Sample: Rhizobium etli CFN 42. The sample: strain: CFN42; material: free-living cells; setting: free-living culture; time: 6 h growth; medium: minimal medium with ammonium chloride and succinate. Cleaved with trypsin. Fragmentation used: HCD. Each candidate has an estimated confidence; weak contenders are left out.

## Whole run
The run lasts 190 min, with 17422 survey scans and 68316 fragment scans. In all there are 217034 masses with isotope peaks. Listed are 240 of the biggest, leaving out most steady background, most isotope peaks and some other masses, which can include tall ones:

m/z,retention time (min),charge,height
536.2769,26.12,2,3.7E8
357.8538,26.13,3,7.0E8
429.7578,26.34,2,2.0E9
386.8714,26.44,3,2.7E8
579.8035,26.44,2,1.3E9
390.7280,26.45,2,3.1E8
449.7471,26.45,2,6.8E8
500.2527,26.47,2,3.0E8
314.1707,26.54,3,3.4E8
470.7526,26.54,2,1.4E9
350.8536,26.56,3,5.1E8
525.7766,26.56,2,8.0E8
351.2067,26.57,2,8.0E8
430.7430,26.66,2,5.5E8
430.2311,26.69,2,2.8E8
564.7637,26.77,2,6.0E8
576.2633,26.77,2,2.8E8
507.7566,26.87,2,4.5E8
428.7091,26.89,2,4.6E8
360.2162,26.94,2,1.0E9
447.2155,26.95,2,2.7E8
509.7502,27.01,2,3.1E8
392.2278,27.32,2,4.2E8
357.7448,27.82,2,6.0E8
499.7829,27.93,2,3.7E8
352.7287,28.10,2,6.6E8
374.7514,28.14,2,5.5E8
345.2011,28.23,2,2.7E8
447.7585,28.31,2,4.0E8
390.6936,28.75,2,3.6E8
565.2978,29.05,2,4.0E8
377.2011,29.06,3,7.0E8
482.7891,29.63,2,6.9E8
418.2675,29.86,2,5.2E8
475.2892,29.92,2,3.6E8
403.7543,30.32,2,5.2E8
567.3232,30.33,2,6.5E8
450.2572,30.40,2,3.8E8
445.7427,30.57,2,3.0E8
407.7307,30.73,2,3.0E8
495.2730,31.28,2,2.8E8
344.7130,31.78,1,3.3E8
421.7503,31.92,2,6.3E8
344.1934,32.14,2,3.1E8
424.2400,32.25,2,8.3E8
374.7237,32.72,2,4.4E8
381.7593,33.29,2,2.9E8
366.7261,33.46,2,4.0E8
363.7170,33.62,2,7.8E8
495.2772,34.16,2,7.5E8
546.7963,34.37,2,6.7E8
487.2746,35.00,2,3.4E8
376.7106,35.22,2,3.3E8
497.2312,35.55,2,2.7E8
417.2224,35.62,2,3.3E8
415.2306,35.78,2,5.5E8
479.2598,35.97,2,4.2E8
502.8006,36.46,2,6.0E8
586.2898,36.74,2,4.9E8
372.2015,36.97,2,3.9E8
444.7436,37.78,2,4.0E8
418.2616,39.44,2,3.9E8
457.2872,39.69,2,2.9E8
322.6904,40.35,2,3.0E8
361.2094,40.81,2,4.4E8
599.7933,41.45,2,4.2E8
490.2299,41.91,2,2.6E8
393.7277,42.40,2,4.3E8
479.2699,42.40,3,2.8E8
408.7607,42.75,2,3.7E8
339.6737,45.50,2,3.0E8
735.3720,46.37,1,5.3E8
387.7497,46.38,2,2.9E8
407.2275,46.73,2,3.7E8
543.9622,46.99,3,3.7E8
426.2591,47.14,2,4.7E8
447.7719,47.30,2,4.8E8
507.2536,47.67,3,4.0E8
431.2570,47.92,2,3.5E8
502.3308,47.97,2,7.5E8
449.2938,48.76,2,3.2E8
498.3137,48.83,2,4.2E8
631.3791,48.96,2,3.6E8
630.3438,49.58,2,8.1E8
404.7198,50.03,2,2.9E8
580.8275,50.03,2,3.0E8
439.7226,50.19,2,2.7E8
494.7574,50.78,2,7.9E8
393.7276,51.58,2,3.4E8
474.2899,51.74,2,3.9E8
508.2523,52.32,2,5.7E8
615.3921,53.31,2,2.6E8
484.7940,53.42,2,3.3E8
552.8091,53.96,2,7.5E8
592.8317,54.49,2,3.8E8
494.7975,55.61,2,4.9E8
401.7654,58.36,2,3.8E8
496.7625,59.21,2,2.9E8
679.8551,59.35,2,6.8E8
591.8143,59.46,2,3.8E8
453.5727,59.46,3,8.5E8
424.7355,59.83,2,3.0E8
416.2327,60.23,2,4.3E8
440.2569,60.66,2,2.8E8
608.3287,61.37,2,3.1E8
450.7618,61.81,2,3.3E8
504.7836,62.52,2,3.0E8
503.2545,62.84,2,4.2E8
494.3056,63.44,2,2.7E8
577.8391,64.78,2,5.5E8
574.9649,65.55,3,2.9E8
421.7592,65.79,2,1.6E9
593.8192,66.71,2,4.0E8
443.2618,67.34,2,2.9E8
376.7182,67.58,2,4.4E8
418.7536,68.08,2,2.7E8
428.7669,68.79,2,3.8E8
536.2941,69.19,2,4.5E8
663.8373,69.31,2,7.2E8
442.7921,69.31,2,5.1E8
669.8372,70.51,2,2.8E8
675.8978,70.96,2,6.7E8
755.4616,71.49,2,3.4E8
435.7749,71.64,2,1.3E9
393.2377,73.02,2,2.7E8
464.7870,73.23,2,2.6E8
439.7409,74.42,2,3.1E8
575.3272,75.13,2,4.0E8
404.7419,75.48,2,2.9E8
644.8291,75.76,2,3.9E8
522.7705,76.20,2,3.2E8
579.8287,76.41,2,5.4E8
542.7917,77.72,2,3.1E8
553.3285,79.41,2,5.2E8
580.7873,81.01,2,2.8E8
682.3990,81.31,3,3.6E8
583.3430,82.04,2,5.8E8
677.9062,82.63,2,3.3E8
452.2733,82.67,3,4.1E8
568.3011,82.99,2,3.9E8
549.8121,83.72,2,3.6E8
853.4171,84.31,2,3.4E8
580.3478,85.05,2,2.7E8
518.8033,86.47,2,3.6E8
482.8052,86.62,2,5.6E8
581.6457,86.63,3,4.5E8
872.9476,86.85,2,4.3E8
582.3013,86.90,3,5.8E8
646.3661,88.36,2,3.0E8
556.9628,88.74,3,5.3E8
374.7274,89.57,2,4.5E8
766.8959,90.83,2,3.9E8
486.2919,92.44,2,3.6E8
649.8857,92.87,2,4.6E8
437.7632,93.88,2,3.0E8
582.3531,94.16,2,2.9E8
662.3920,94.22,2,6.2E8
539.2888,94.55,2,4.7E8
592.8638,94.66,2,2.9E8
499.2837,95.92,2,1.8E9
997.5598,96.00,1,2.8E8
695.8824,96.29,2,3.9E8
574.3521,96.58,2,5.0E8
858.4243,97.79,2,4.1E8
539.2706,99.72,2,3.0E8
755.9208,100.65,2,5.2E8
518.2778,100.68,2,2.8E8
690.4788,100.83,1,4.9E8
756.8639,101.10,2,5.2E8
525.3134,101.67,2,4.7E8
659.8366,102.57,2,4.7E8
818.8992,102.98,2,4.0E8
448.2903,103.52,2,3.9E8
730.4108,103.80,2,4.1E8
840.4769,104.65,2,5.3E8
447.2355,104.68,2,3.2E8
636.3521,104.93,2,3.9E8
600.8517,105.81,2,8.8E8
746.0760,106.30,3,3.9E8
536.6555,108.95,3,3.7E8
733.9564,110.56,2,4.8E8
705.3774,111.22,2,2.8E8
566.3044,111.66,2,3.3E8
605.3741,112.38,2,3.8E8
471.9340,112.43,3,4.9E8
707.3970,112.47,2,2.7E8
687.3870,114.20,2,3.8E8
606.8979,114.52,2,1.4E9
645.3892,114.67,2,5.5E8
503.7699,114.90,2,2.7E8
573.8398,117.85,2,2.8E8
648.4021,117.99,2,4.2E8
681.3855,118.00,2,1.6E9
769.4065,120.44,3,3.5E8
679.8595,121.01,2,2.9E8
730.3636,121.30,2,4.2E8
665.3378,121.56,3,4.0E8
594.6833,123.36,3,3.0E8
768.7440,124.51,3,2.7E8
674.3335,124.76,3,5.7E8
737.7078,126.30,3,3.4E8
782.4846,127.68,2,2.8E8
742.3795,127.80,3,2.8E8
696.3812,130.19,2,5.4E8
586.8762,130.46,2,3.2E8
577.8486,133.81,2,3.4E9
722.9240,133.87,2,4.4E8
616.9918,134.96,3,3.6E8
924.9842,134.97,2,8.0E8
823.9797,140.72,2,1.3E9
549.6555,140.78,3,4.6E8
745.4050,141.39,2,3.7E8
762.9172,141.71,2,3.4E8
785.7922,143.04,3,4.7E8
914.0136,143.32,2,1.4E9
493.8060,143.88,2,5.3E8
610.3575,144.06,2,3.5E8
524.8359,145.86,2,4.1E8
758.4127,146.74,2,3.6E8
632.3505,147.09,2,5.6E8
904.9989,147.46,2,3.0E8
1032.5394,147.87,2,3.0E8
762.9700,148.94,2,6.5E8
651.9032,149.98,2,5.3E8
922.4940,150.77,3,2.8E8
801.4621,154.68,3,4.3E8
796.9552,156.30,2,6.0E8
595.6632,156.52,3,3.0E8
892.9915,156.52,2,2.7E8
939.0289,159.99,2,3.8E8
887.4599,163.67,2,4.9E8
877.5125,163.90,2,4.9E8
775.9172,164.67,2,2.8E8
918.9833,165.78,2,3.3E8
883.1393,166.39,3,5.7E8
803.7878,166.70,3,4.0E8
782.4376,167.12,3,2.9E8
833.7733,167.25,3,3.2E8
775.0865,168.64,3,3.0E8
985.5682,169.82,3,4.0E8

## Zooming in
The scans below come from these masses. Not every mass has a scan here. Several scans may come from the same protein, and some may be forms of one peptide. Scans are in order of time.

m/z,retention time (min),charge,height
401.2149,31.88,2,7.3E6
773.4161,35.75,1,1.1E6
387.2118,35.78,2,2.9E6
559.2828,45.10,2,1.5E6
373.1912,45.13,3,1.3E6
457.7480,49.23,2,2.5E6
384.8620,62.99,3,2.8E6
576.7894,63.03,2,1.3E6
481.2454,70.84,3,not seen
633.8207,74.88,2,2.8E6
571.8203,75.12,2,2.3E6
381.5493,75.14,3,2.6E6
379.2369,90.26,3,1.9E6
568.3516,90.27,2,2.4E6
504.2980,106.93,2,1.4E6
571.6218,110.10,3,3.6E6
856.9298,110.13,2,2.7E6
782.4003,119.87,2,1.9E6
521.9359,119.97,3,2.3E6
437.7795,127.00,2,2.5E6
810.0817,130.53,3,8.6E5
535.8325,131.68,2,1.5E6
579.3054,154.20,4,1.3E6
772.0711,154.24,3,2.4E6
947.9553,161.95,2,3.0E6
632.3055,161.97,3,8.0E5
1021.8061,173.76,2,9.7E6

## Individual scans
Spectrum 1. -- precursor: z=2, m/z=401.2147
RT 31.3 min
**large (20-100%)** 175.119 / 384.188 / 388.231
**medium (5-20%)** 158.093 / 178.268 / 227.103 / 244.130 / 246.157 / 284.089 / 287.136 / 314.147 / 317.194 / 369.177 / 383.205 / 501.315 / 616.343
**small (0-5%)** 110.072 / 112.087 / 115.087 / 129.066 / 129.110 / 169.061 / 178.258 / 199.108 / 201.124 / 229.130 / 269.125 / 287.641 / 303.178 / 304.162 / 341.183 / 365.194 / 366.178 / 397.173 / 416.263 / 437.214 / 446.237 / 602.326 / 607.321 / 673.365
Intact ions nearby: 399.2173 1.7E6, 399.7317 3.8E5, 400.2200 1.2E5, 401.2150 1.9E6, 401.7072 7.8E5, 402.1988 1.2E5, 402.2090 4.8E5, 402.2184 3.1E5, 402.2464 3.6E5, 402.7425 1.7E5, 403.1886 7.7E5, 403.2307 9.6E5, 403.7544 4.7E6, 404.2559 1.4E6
Hits: {"QANEIAR": "70%"}
Protein: Putative HAD superfamily protein/hypoxanthine phosphoribosyltransferase (GGE46_003888, A0A7W6VBQ2), if the peptide is right
Fragment matches: 112.087 [imm(R-17)] | 158.093 [y1-17] | 175.119 [y1] | 229.130 [y2-17] | 246.157 [y2] | 314.147 [b3] | 602.326 [y5] | 673.365 [y6]

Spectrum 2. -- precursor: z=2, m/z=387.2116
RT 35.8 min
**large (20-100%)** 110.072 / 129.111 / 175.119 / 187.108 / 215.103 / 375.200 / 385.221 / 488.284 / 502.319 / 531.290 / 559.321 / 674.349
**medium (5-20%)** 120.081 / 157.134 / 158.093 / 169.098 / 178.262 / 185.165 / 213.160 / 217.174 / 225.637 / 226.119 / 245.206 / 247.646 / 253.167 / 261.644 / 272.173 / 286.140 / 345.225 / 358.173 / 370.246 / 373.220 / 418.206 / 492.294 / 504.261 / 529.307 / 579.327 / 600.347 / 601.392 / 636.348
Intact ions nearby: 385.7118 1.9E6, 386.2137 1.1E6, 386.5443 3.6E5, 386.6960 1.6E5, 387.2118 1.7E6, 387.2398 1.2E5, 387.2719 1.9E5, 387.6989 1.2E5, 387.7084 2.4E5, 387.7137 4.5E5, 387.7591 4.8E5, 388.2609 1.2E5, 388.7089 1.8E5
Hits: {"VDAIAER": "98%"}
Protein: Probable transcriptional regulator protein, TetR family (RHE_CH00081, Q2KE29)
Fragment matches: 158.093 [y1-17] | 175.119 [y1] | 187.108 [a2] | 215.103 [b2] | 286.140 [b3] | 358.173 [y3-17] | 375.200 [y3] | 488.284 [y4] | 559.321 [y5] | 674.349 [y6]

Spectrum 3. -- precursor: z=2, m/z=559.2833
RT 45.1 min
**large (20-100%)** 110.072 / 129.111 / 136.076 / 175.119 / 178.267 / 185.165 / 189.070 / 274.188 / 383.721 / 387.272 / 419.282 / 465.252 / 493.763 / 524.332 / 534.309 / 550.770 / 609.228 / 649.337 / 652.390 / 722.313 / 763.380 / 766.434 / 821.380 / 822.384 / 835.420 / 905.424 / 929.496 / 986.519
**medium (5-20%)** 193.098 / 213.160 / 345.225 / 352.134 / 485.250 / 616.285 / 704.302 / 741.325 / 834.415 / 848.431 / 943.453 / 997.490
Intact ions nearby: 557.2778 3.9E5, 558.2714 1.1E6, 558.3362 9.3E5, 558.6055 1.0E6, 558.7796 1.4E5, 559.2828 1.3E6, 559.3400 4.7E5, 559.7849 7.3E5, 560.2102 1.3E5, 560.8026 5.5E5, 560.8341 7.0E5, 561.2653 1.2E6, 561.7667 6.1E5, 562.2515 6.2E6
Hits: {"MGYNQHLVR": "99%"}
Protein: Oxidoreductase protein (RHE_CH00080, Q2KE30)
Fragment matches: 110.072 [imm(H)] | 136.076 [imm(Y)] | 175.119 [y1] | 185.165 [LV-28 internal] | 189.070 [b2] | 213.160 [LV internal] | 274.188 [y2] | 352.134 [b3] | 383.721 [y6^2] | 387.272 [y3] | 465.252 [y7^2] | 485.250 [y8-17^2] | 493.763 [y8^2] | 524.332 [y4] | 550.770 [prec-17^2] | 652.390 [y5] | 766.434 [y6] | 929.496 [y7] | 943.453 [b8] | 986.519 [y8]

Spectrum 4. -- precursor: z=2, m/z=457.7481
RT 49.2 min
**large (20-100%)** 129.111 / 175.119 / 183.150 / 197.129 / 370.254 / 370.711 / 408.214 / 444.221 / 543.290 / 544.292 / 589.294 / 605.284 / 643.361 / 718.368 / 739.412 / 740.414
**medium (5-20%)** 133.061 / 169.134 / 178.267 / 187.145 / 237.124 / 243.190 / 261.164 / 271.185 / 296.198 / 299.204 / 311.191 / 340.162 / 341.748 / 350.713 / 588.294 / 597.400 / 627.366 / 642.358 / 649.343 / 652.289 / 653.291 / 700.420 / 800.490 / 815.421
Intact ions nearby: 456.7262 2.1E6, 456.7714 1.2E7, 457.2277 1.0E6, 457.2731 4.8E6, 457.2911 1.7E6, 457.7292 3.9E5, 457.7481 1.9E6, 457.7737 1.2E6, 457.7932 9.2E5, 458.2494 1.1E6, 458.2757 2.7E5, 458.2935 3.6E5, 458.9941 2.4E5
Hits: {"VPINMQGR": "98%"}
Protein: Pilus assembly PilZ domain-containing protein (NXC12_CH02252, A0AAN1EK57)
Fragment matches: 169.134 [a2] | 175.119 [y1] | 197.129 [b2] | 408.214 [y7^2] | 605.284 [y5] | 718.368 [y6] | 815.421 [y7]

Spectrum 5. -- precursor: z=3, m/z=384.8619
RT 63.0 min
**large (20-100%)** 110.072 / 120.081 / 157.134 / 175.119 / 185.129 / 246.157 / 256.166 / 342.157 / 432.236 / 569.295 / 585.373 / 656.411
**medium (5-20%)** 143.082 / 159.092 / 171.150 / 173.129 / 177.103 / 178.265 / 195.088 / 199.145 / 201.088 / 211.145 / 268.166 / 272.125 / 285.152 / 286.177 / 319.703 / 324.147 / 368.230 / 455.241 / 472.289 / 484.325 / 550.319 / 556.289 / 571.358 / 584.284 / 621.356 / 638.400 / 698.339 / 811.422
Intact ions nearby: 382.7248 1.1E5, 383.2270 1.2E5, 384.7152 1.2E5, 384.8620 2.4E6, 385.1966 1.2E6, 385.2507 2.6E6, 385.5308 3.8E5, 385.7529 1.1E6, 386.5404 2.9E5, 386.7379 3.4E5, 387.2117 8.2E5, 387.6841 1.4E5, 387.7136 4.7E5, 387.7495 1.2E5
Hits: {"HGFLEHWAR": "99%"}
Protein: Uracil-DNA glycosylase (ung, Q2K580)
Fragment matches: 110.072 [imm(H)] | 120.081 [imm(F)] | 159.092 [imm(W)] | 175.119 [y1] | 195.088 [b2] | 246.157 [y2] | 285.152 [y4^2] | 324.147 [b3-18] | 342.157 [b3] | 432.236 [y3] | 455.241 [b4] | 556.289 [a5] | 569.295 [y4] | 584.284 [b5] | 698.339 [y5] | 811.422 [y6]

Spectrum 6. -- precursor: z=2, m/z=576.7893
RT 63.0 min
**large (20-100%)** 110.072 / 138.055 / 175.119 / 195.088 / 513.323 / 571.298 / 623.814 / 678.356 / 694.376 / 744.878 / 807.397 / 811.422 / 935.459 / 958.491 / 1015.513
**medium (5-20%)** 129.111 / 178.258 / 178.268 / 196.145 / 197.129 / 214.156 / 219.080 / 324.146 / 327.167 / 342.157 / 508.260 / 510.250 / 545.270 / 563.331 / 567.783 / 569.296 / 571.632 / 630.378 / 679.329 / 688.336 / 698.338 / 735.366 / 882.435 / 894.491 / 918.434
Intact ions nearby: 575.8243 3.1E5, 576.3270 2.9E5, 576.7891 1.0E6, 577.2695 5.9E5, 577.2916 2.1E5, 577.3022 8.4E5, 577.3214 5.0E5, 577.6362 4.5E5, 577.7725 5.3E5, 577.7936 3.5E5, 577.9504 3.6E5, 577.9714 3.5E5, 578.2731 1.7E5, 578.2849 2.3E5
The same neutral mass as scan 5, at another charge and at about the same time. Recurring here: scan 5's b2, b3, y1, y4, y5 and y6.
Hits: {"HGFLEHWAR": "99%"}
Protein: Uracil-DNA glycosylase (ung, Q2K580)
Fragment matches: 110.072 [imm(H)] | 175.119 [y1] | 195.088 [b2] | 324.146 [b3-18] | 342.157 [b3] | 508.260 [y8^2] | 567.783 [prec-18^2] | 569.296 [y4] | 698.338 [y5] | 811.422 [y6] | 958.491 [y7] | 1015.513 [y8]

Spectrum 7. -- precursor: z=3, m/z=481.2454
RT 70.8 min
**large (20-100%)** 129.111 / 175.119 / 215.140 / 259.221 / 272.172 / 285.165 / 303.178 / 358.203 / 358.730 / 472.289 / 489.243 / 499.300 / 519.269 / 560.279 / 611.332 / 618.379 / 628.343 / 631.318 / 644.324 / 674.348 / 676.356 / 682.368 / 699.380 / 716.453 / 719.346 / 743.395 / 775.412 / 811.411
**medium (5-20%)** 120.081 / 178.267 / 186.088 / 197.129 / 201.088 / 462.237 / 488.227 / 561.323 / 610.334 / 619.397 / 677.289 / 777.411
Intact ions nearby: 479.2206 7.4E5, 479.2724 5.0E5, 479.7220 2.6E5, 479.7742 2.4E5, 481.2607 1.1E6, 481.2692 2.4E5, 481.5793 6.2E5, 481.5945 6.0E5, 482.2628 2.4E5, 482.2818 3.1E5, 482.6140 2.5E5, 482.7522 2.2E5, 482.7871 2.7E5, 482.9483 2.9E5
Hits: {"FHALAAAEAAGEGAR": "99%"}
Protein: Ureidoglycolate lyase (allA, Q2K5I1)
Fragment matches: 120.081 [imm(F)] | 175.119 [y1] | 303.178 [y3] | 489.243 [y5] | 560.279 [y6] | 611.332 [b6] | 631.318 [y7] | 682.368 [b7] | 811.411 [b8]

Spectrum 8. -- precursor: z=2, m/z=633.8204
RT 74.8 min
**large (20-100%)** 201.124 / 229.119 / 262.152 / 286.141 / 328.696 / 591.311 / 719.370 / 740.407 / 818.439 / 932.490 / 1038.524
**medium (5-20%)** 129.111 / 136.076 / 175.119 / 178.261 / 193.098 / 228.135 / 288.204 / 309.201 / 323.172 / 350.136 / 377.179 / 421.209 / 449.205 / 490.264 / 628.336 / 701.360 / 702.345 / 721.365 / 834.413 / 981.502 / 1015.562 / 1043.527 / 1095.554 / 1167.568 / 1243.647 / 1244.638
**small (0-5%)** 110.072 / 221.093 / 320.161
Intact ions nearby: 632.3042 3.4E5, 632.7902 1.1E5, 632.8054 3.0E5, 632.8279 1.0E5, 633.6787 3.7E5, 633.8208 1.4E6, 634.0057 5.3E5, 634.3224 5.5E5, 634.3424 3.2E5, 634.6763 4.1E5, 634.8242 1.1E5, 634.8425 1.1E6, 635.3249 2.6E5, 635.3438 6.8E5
Hits: {"VEGYVQTLDSR": "99%"}
Protein: Pilus assembly PilZ domain-containing protein (NXC12_CH02252, A0AAN1EK57)
Fragment matches: 136.076 [imm(Y)] | 175.119 [y1] | 193.098 [GY-28 internal] | 201.124 [a2] | 221.093 [GY internal] | 228.135 [VQ internal] | 229.119 [b2] | 262.152 [y2] | 286.141 [b3] | 320.161 [GYV internal] | 350.136 [EGY internal] | 377.179 [y3] | 421.209 [a4] | 449.205 [b4] | 490.264 [y4] | 591.311 [y5] | 701.360 [y6-18] | 702.345 [y6-17] | 719.370 [y6] | 818.439 [y7] | 981.502 [y8] | 1038.524 [y9] | 1167.568 [y10]

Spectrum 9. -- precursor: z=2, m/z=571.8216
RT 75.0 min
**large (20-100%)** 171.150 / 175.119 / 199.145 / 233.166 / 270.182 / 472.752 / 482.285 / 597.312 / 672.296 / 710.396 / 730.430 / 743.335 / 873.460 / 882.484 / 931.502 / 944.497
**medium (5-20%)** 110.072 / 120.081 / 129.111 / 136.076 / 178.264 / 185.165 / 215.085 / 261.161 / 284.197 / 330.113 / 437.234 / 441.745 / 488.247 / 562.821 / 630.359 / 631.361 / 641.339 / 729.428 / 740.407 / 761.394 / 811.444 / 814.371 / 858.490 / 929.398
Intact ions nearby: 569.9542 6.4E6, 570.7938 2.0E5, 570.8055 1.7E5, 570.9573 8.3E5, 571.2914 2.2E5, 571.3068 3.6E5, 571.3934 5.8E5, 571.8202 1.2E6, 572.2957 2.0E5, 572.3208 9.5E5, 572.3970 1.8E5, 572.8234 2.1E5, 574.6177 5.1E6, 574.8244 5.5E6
Hits: {"VVAYIDHLGR": "99%"}
Protein: Pilus assembly PilZ domain-containing protein (NXC12_CH02252, A0AAN1EK57)
Fragment matches: 110.072 [imm(H)] | 136.076 [imm(Y)] | 171.150 [a2] | 175.119 [y1] | 199.145 [b2] | 270.182 [b3] | 437.234 [y7^2] | 472.752 [y8^2] | 482.285 [y4] | 562.821 [prec-18^2] | 597.312 [y5] | 710.396 [y6] | 873.460 [y7] | 944.497 [y8]

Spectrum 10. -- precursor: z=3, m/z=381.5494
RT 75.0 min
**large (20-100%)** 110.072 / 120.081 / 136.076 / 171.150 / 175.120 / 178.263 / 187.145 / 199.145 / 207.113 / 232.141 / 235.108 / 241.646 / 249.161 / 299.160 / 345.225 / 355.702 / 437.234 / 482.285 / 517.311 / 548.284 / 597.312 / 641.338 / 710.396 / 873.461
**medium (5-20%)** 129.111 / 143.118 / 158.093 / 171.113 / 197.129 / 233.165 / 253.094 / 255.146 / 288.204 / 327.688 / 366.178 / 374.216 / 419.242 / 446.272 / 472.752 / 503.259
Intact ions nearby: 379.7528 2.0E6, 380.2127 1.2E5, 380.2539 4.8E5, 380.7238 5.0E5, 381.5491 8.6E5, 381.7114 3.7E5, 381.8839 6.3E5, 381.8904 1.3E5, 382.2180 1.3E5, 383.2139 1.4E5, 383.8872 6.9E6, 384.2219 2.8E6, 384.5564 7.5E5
Same neutral mass as scan 9, at another charge and at about the same time. The peaks in common include scan 9's b2, y1, y4, y5, y6, y7, y7^2 and y8^2.
Hits: {"VVAYIDHLGR": "99%"}
Protein: Pilus assembly PilZ domain-containing protein (NXC12_CH02252, A0AAN1EK57)
Fragment matches: 110.072 [imm(H)] | 136.076 [imm(Y)] | 143.118 [VA-28 internal] | 158.093 [y1-17] | 171.113 [VA internal] | 171.150 [a2] | 175.120 [y1] | 199.145 [b2] | 207.113 [AY-28 internal] | 232.141 [y2] | 235.108 [AY internal] | 241.646 [y4^2] | 253.094 [DH internal] | 299.160 [y5^2] | 345.225 [y3] | 355.702 [y6^2] | 366.178 [IDH internal] | 437.234 [y7^2] | 472.752 [y8^2] | 482.285 [y4] | 597.312 [y5] | 710.396 [y6] | 873.461 [y7]

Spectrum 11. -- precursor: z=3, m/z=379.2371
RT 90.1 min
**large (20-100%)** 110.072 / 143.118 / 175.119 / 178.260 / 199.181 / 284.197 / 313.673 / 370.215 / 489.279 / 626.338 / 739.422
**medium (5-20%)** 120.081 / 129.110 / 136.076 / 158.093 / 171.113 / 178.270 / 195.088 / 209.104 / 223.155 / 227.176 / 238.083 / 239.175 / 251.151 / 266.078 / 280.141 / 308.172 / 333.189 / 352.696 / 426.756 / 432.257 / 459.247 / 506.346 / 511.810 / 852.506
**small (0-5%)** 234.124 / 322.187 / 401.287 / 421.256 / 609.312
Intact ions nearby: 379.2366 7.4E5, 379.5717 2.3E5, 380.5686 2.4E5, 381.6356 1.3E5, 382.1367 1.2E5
Hits: {"LGIILHGVTGR": "99%"}
Protein: Oxidoreductase protein (RHE_CH00080, Q2KE30)
Fragment matches: 110.072 [imm(H)] | 143.118 [a2] | 158.093 [y1-17] | 171.113 [b2] | 175.119 [y1] | 195.088 [HG internal] | 199.181 [II-28 internal] | 223.155 [LH-28 internal] | 227.176 [II internal] | 251.151 [LH internal] | 284.197 [b3] | 308.172 [LHG internal] | 313.673 [y6^2] | 333.189 [y3] | 370.215 [y7^2] | 421.256 [ILHG internal] | 426.756 [y8^2] | 432.257 [y4] | 489.279 [y5] | 511.810 [y10^2] | 609.312 [y6-17] | 626.338 [y6] | 739.422 [y7] | 852.506 [y8]

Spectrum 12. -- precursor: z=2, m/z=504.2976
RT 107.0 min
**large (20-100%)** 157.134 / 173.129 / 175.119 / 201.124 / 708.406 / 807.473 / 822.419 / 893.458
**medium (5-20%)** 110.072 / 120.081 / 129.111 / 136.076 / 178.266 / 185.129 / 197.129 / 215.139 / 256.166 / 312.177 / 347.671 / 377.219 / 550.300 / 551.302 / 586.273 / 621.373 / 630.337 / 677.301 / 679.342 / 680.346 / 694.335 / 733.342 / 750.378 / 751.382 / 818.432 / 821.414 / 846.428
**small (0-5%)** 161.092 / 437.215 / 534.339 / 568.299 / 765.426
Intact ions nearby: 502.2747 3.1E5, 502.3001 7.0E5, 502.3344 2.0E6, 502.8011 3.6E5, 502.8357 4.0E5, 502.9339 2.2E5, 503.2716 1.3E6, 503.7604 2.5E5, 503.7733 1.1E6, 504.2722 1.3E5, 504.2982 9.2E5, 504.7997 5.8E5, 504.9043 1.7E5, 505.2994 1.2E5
Hits: {"TVVSSFVLR": "99%"}
Protein: Probable transcriptional regulator protein, AsnC family (RHE_CH01743, Q2K9E8)
Fragment matches: 120.081 [imm(F)] | 173.129 [a2] | 175.119 [y1] | 201.124 [b2] | 534.339 [y4] | 621.373 [y5] | 708.406 [y6] | 807.473 [y7]
Likely interfering peptide: LAAAELFDR [z=2] - 185.129 [b2] | 256.166 [b3] | 437.215 [y3] | 550.300 [y4] | 679.342 [y5] | 750.378 [y6] | 821.414 [y7]

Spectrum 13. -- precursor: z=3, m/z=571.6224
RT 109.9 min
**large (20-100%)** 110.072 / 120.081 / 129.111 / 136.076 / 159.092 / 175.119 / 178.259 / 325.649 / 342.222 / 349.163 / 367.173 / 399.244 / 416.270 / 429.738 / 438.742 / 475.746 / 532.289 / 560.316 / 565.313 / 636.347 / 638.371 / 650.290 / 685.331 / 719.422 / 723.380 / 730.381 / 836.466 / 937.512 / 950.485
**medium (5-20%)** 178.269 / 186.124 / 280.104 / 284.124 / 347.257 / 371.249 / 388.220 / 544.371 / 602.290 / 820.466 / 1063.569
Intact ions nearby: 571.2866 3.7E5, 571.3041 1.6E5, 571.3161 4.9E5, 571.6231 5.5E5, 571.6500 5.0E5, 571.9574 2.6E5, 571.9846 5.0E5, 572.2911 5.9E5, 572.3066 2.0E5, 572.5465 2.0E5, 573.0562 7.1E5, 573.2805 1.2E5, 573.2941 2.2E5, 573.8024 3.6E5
Hits: {"GRPPIDWQLPADPHGG": "90%"}
Protein: Uracil-DNA glycosylase (ung, Q2K580)
Fragment matches: 110.072 [imm(H)] | 159.092 [imm(W)] | 284.124 [PAD internal] | 325.649 [y7^2] | 349.163 [y4-18] | 367.173 [y4] | 475.746 [b8^2] | 532.289 [b9^2] | 636.347 [b6] | 650.290 [y7] | 950.485 [b8] | 1063.569 [b9]

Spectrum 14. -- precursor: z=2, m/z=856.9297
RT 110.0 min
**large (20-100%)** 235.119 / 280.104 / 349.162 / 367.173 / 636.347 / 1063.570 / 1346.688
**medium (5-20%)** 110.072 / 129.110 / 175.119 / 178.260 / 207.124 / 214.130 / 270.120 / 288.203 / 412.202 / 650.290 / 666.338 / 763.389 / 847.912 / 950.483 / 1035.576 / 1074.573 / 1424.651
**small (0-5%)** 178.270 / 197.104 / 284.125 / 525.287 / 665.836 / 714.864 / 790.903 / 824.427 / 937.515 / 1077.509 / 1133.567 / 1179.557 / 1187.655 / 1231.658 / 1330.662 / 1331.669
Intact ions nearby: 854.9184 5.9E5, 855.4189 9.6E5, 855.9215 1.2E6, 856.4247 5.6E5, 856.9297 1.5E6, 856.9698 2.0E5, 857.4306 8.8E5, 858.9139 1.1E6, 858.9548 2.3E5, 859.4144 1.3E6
The same neutral mass as scan 13, at another charge and at about the same time. Recurring here: that scan's b6, b8, b9, y4 and y7.
Hits: {"GRPPIDWQLPADPHGG": "99%"}
Protein: Uracil-DNA glycosylase (ung, Q2K580)
Fragment matches: 110.072 [imm(H)] | 197.104 [b2-17] | 207.124 [PH-28 internal] | 214.130 [b2] | 235.119 [PH internal] | 270.120 [y3] | 284.125 [PAD internal] | 349.162 [y4-18] | 367.173 [y4] | 636.347 [b6] | 650.290 [y7] | 790.903 [b14^2] | 950.483 [b8] | 1035.576 [a9] | 1063.570 [b9] | 1077.509 [y10] | 1231.658 [b11] | 1346.688 [b12]

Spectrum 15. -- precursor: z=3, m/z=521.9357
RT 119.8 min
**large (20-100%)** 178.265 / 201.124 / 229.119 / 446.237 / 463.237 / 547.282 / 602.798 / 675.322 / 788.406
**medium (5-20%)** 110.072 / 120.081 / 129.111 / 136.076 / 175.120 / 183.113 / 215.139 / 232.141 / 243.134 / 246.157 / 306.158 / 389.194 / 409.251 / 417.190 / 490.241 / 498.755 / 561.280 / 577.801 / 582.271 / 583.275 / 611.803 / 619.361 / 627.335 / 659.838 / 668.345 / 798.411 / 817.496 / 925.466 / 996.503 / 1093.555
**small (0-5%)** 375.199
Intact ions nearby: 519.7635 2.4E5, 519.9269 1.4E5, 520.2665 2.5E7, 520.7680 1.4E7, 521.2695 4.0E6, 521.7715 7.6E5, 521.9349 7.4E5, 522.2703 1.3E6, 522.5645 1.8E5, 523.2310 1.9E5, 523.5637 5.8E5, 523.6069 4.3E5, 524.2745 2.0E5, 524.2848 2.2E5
Hits: {"DLIEPAHLNAWER": "99%"}
Protein: Probable transcriptional regulator protein, TetR family (RHE_CH00081, Q2KE29)
Fragment matches: 110.072 [imm(H)] | 175.120 [y1] | 201.124 [a2] | 215.139 [IE-28 internal] | 229.119 [b2] | 243.134 [IE internal] | 306.158 [PAH internal] | 463.237 [y7^2] | 490.241 [y3] | 498.755 [y8^2] | 547.282 [y9^2] | 561.280 [y4] | 602.798 [y10-18^2] | 611.803 [y10^2] | 659.838 [y11-17^2] | 668.345 [y11^2] | 675.322 [y5] | 788.406 [y6] | 925.466 [y7] | 996.503 [y8] | 1093.555 [y9]

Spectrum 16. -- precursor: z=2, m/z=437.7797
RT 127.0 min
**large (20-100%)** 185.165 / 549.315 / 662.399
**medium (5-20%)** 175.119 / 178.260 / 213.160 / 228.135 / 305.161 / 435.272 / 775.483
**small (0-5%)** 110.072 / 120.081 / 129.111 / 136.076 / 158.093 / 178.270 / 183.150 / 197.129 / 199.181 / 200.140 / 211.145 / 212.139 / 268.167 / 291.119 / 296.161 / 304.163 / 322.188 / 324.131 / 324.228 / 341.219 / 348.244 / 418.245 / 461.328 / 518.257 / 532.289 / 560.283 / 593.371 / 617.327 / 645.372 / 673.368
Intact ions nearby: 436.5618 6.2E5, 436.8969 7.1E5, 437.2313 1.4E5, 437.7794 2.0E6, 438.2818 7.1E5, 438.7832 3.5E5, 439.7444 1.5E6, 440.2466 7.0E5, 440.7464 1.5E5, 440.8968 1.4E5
Hits: {"VIINLFR": "99%"}
Protein: Ureidoglycolate lyase (allA, Q2K5I1)
Fragment matches: 120.081 [imm(F)] | 158.093 [y1-17] | 175.119 [y1] | 185.165 [a2] | 200.140 [IN-28 internal] | 213.160 [b2] | 228.135 [IN internal] | 305.161 [y2-17] | 322.188 [y2] | 341.219 [IIN internal] | 418.245 [y3-17] | 435.272 [y3] | 532.289 [y4-17] | 549.315 [y4] | 645.372 [y5-17] | 662.399 [y5] | 775.483 [y6]

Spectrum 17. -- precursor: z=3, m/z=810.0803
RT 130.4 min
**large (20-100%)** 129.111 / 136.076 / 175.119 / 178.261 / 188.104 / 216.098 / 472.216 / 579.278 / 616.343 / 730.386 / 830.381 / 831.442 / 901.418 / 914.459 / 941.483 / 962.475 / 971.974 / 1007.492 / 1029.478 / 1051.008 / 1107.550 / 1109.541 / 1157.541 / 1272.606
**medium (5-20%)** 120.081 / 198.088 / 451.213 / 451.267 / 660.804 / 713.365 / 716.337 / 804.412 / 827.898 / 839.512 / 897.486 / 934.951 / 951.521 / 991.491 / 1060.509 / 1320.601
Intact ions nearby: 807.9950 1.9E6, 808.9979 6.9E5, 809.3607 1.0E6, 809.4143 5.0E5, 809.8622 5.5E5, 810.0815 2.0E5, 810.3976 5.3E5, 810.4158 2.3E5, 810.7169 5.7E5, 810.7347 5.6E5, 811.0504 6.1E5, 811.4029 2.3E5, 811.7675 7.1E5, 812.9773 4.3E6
Hits: unassigned
Some peaks fit a peptide that may have been co-isolated: RGEEPFNAQQYFMTNPSLSGR [z=3] - 175.119 [y1] | 472.216 [b4] | 616.343 [y6] | 716.337 [b6] | 730.386 [y7] | 830.381 [b7] | 901.418 [b8] | 962.475 [y9] | 1029.478 [b9] | 1109.541 [y10] | 1157.541 [b10] | 1272.606 [y11] | 1320.601 [b11]

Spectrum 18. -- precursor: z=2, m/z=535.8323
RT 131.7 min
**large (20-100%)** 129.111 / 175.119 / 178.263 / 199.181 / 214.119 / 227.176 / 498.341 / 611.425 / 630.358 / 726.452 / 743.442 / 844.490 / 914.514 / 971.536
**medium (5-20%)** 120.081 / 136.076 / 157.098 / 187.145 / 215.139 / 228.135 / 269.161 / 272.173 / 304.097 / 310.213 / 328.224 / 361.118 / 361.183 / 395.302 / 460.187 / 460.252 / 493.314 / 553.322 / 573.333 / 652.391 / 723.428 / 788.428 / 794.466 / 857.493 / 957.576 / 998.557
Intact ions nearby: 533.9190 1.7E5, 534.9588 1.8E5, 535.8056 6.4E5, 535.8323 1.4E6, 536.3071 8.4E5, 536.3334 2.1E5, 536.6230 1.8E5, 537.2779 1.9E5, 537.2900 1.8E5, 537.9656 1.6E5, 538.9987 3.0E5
Hits: {"LLTLGLVADR": "99%"}
Protein: Chemotaxis signal transduction protein (cheW3, Q2K4G3)
Fragment matches: 175.119 [y1] | 187.145 [LT-28 internal] | 199.181 [a2] | 215.139 [LT internal] | 227.176 [b2] | 310.213 [b3-18] | 328.224 [b3] | 361.183 [y3] | 460.252 [y4] | 573.333 [y5] | 630.358 [y6] | 743.442 [y7] | 844.490 [y8] | 957.576 [y9]

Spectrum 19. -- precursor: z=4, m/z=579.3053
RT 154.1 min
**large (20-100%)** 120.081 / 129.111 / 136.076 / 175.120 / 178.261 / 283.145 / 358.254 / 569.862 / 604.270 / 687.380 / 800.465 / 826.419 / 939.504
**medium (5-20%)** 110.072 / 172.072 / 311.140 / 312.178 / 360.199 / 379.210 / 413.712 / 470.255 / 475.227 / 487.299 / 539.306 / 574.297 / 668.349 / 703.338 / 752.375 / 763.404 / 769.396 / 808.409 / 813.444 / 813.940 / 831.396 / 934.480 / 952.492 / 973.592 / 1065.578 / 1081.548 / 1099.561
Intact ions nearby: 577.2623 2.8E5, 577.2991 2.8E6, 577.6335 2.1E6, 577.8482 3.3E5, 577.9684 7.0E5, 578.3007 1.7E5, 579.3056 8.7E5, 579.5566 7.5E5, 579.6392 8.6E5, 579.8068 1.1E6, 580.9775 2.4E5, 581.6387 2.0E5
Hits: {"YFLQHPEFLSLLGTENLHR": "99%"}
Protein: Probable transcriptional regulator protein, TetR family (RHE_CH00081, Q2KE29)
Fragment matches: 110.072 [imm(H)] | 120.081 [imm(F)] | 136.076 [imm(Y)] | 175.120 [y1] | 283.145 [a2] | 311.140 [b2] | 312.178 [y2] | 379.210 [LQH internal] | 413.712 [y7^2] | 470.255 [y8^2] | 539.306 [y4] | 668.349 [y5] | 752.375 [y6-17] | 769.396 [y6] | 808.409 [y7-18] | 813.444 [y14^2] | 813.940 [y14^2 iso1] | 826.419 [y7] | 939.504 [y8]

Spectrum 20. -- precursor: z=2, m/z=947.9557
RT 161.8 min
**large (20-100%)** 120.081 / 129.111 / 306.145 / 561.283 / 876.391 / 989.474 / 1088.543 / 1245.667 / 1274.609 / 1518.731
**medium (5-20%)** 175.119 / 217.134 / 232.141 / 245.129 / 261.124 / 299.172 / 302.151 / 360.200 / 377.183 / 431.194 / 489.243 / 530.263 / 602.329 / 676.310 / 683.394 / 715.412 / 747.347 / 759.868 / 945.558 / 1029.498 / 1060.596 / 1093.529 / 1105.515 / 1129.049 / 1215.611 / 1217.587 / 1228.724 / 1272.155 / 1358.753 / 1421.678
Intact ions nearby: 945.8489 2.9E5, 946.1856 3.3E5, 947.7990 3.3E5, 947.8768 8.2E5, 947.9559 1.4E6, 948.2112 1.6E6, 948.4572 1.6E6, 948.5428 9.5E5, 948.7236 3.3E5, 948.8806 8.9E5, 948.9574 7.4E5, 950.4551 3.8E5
Hits: {"SAFAPFGEVIEADPASMR": "99%"}
Protein: Ureidoglycolate lyase (allA, Q2K5I1)
Fragment matches: 120.081 [imm(F)] | 175.119 [y1] | 217.134 [PF-28 internal] | 245.129 [PF internal] | 302.151 [PFG internal] | 306.145 [b3] | 377.183 [b4] | 431.194 [PFGE internal] | 530.263 [PFGEV internal] | 561.283 [y5] | 676.310 [y6] | 747.347 [y7] | 759.868 [y14^2] | 876.391 [y8] | 989.474 [y9] | 1088.543 [y10] | 1217.587 [y11] | 1274.609 [y12] | 1421.678 [y13] | 1518.731 [y14]

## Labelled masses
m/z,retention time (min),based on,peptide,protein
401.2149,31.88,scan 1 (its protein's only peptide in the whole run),QANEIAR (uncertain),"Putative HAD superfamily protein/hypoxanthine phosphoribosyltransferase (A0A7W6VBQ2), if the peptide is right (rests on one peptide)"
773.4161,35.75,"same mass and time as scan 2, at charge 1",VDAIAER,"Probable transcriptional regulator protein, TetR family (Q2KE29)"
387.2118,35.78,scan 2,VDAIAER,"Probable transcriptional regulator protein, TetR family (Q2KE29)"
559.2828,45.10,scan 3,MGYNQHLVR,Oxidoreductase protein (Q2KE30)
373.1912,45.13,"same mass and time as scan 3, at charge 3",MGYNQHLVR,Oxidoreductase protein (Q2KE30)
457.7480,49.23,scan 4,VPINMQGR,Pilus assembly PilZ domain-containing protein (A0AAN1EK57)
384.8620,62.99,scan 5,HGFLEHWAR,ung
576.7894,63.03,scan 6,HGFLEHWAR,ung
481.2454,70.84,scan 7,FHALAAAEAAGEGAR,allA
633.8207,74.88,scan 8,VEGYVQTLDSR,Pilus assembly PilZ domain-containing protein (A0AAN1EK57)
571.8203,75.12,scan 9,VVAYIDHLGR,Pilus assembly PilZ domain-containing protein (A0AAN1EK57)
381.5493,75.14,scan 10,VVAYIDHLGR,Pilus assembly PilZ domain-containing protein (A0AAN1EK57)
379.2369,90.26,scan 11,LGIILHGVTGR,Oxidoreductase protein (Q2KE30)
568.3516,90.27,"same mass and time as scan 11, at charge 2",LGIILHGVTGR,Oxidoreductase protein (Q2KE30)
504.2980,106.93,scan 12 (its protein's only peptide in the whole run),TVVSSFVLR,"Probable transcriptional regulator protein, AsnC family (Q2K9E8) (rests on one peptide)"
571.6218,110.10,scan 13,GRPPIDWQLPADPHGG,ung
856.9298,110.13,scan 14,GRPPIDWQLPADPHGG,ung
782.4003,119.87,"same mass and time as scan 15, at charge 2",DLIEPAHLNAWER,"Probable transcriptional regulator protein, TetR family (Q2KE29)"
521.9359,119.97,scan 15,DLIEPAHLNAWER,"Probable transcriptional regulator protein, TetR family (Q2KE29)"
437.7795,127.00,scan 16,VIINLFR,allA
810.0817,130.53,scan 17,no label,-
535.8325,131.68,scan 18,LLTLGLVADR,cheW3
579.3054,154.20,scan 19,YFLQHPEFLSLLGTENLHR,"Probable transcriptional regulator protein, TetR family (Q2KE29)"
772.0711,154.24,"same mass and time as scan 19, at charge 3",YFLQHPEFLSLLGTENLHR,"Probable transcriptional regulator protein, TetR family (Q2KE29)"
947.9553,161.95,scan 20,SAFAPFGEVIEADPASMR,allA
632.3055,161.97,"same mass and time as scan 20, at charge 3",SAFAPFGEVIEADPASMR,allA
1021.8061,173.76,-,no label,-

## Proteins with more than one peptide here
- Scans 2, 15 and 19: 3 peptides of Probable transcriptional regulator protein, TetR family (RHE_CH00081, Q2KE29). These scans cover residues 51-57, 115-133 and 201-213 of its 225 residues.
- Scans 3 and 11: 2 peptides of Oxidoreductase protein (RHE_CH00080, Q2KE30). These scans cover residues 4-23 of its 382 residues.
- Scans 4, 8, 9 and 10: 3 peptides of Pilus assembly PilZ domain-containing protein (NXC12_CH02252, A0AAN1EK57). These scans cover residues 24-31 and 66-86 of its 203 residues.
- Scans 5, 6, 13 and 14: 2 peptides of Uracil-DNA glycosylase (ung, Q2K580). These scans cover residues 88-96 and 194-209 of its 209 residues.
- Scans 7, 16 and 20: 3 peptides of Ureidoglycolate lyase (allA, Q2K5I1). These scans cover residues 13-30 and 40-61 of its 166 residues.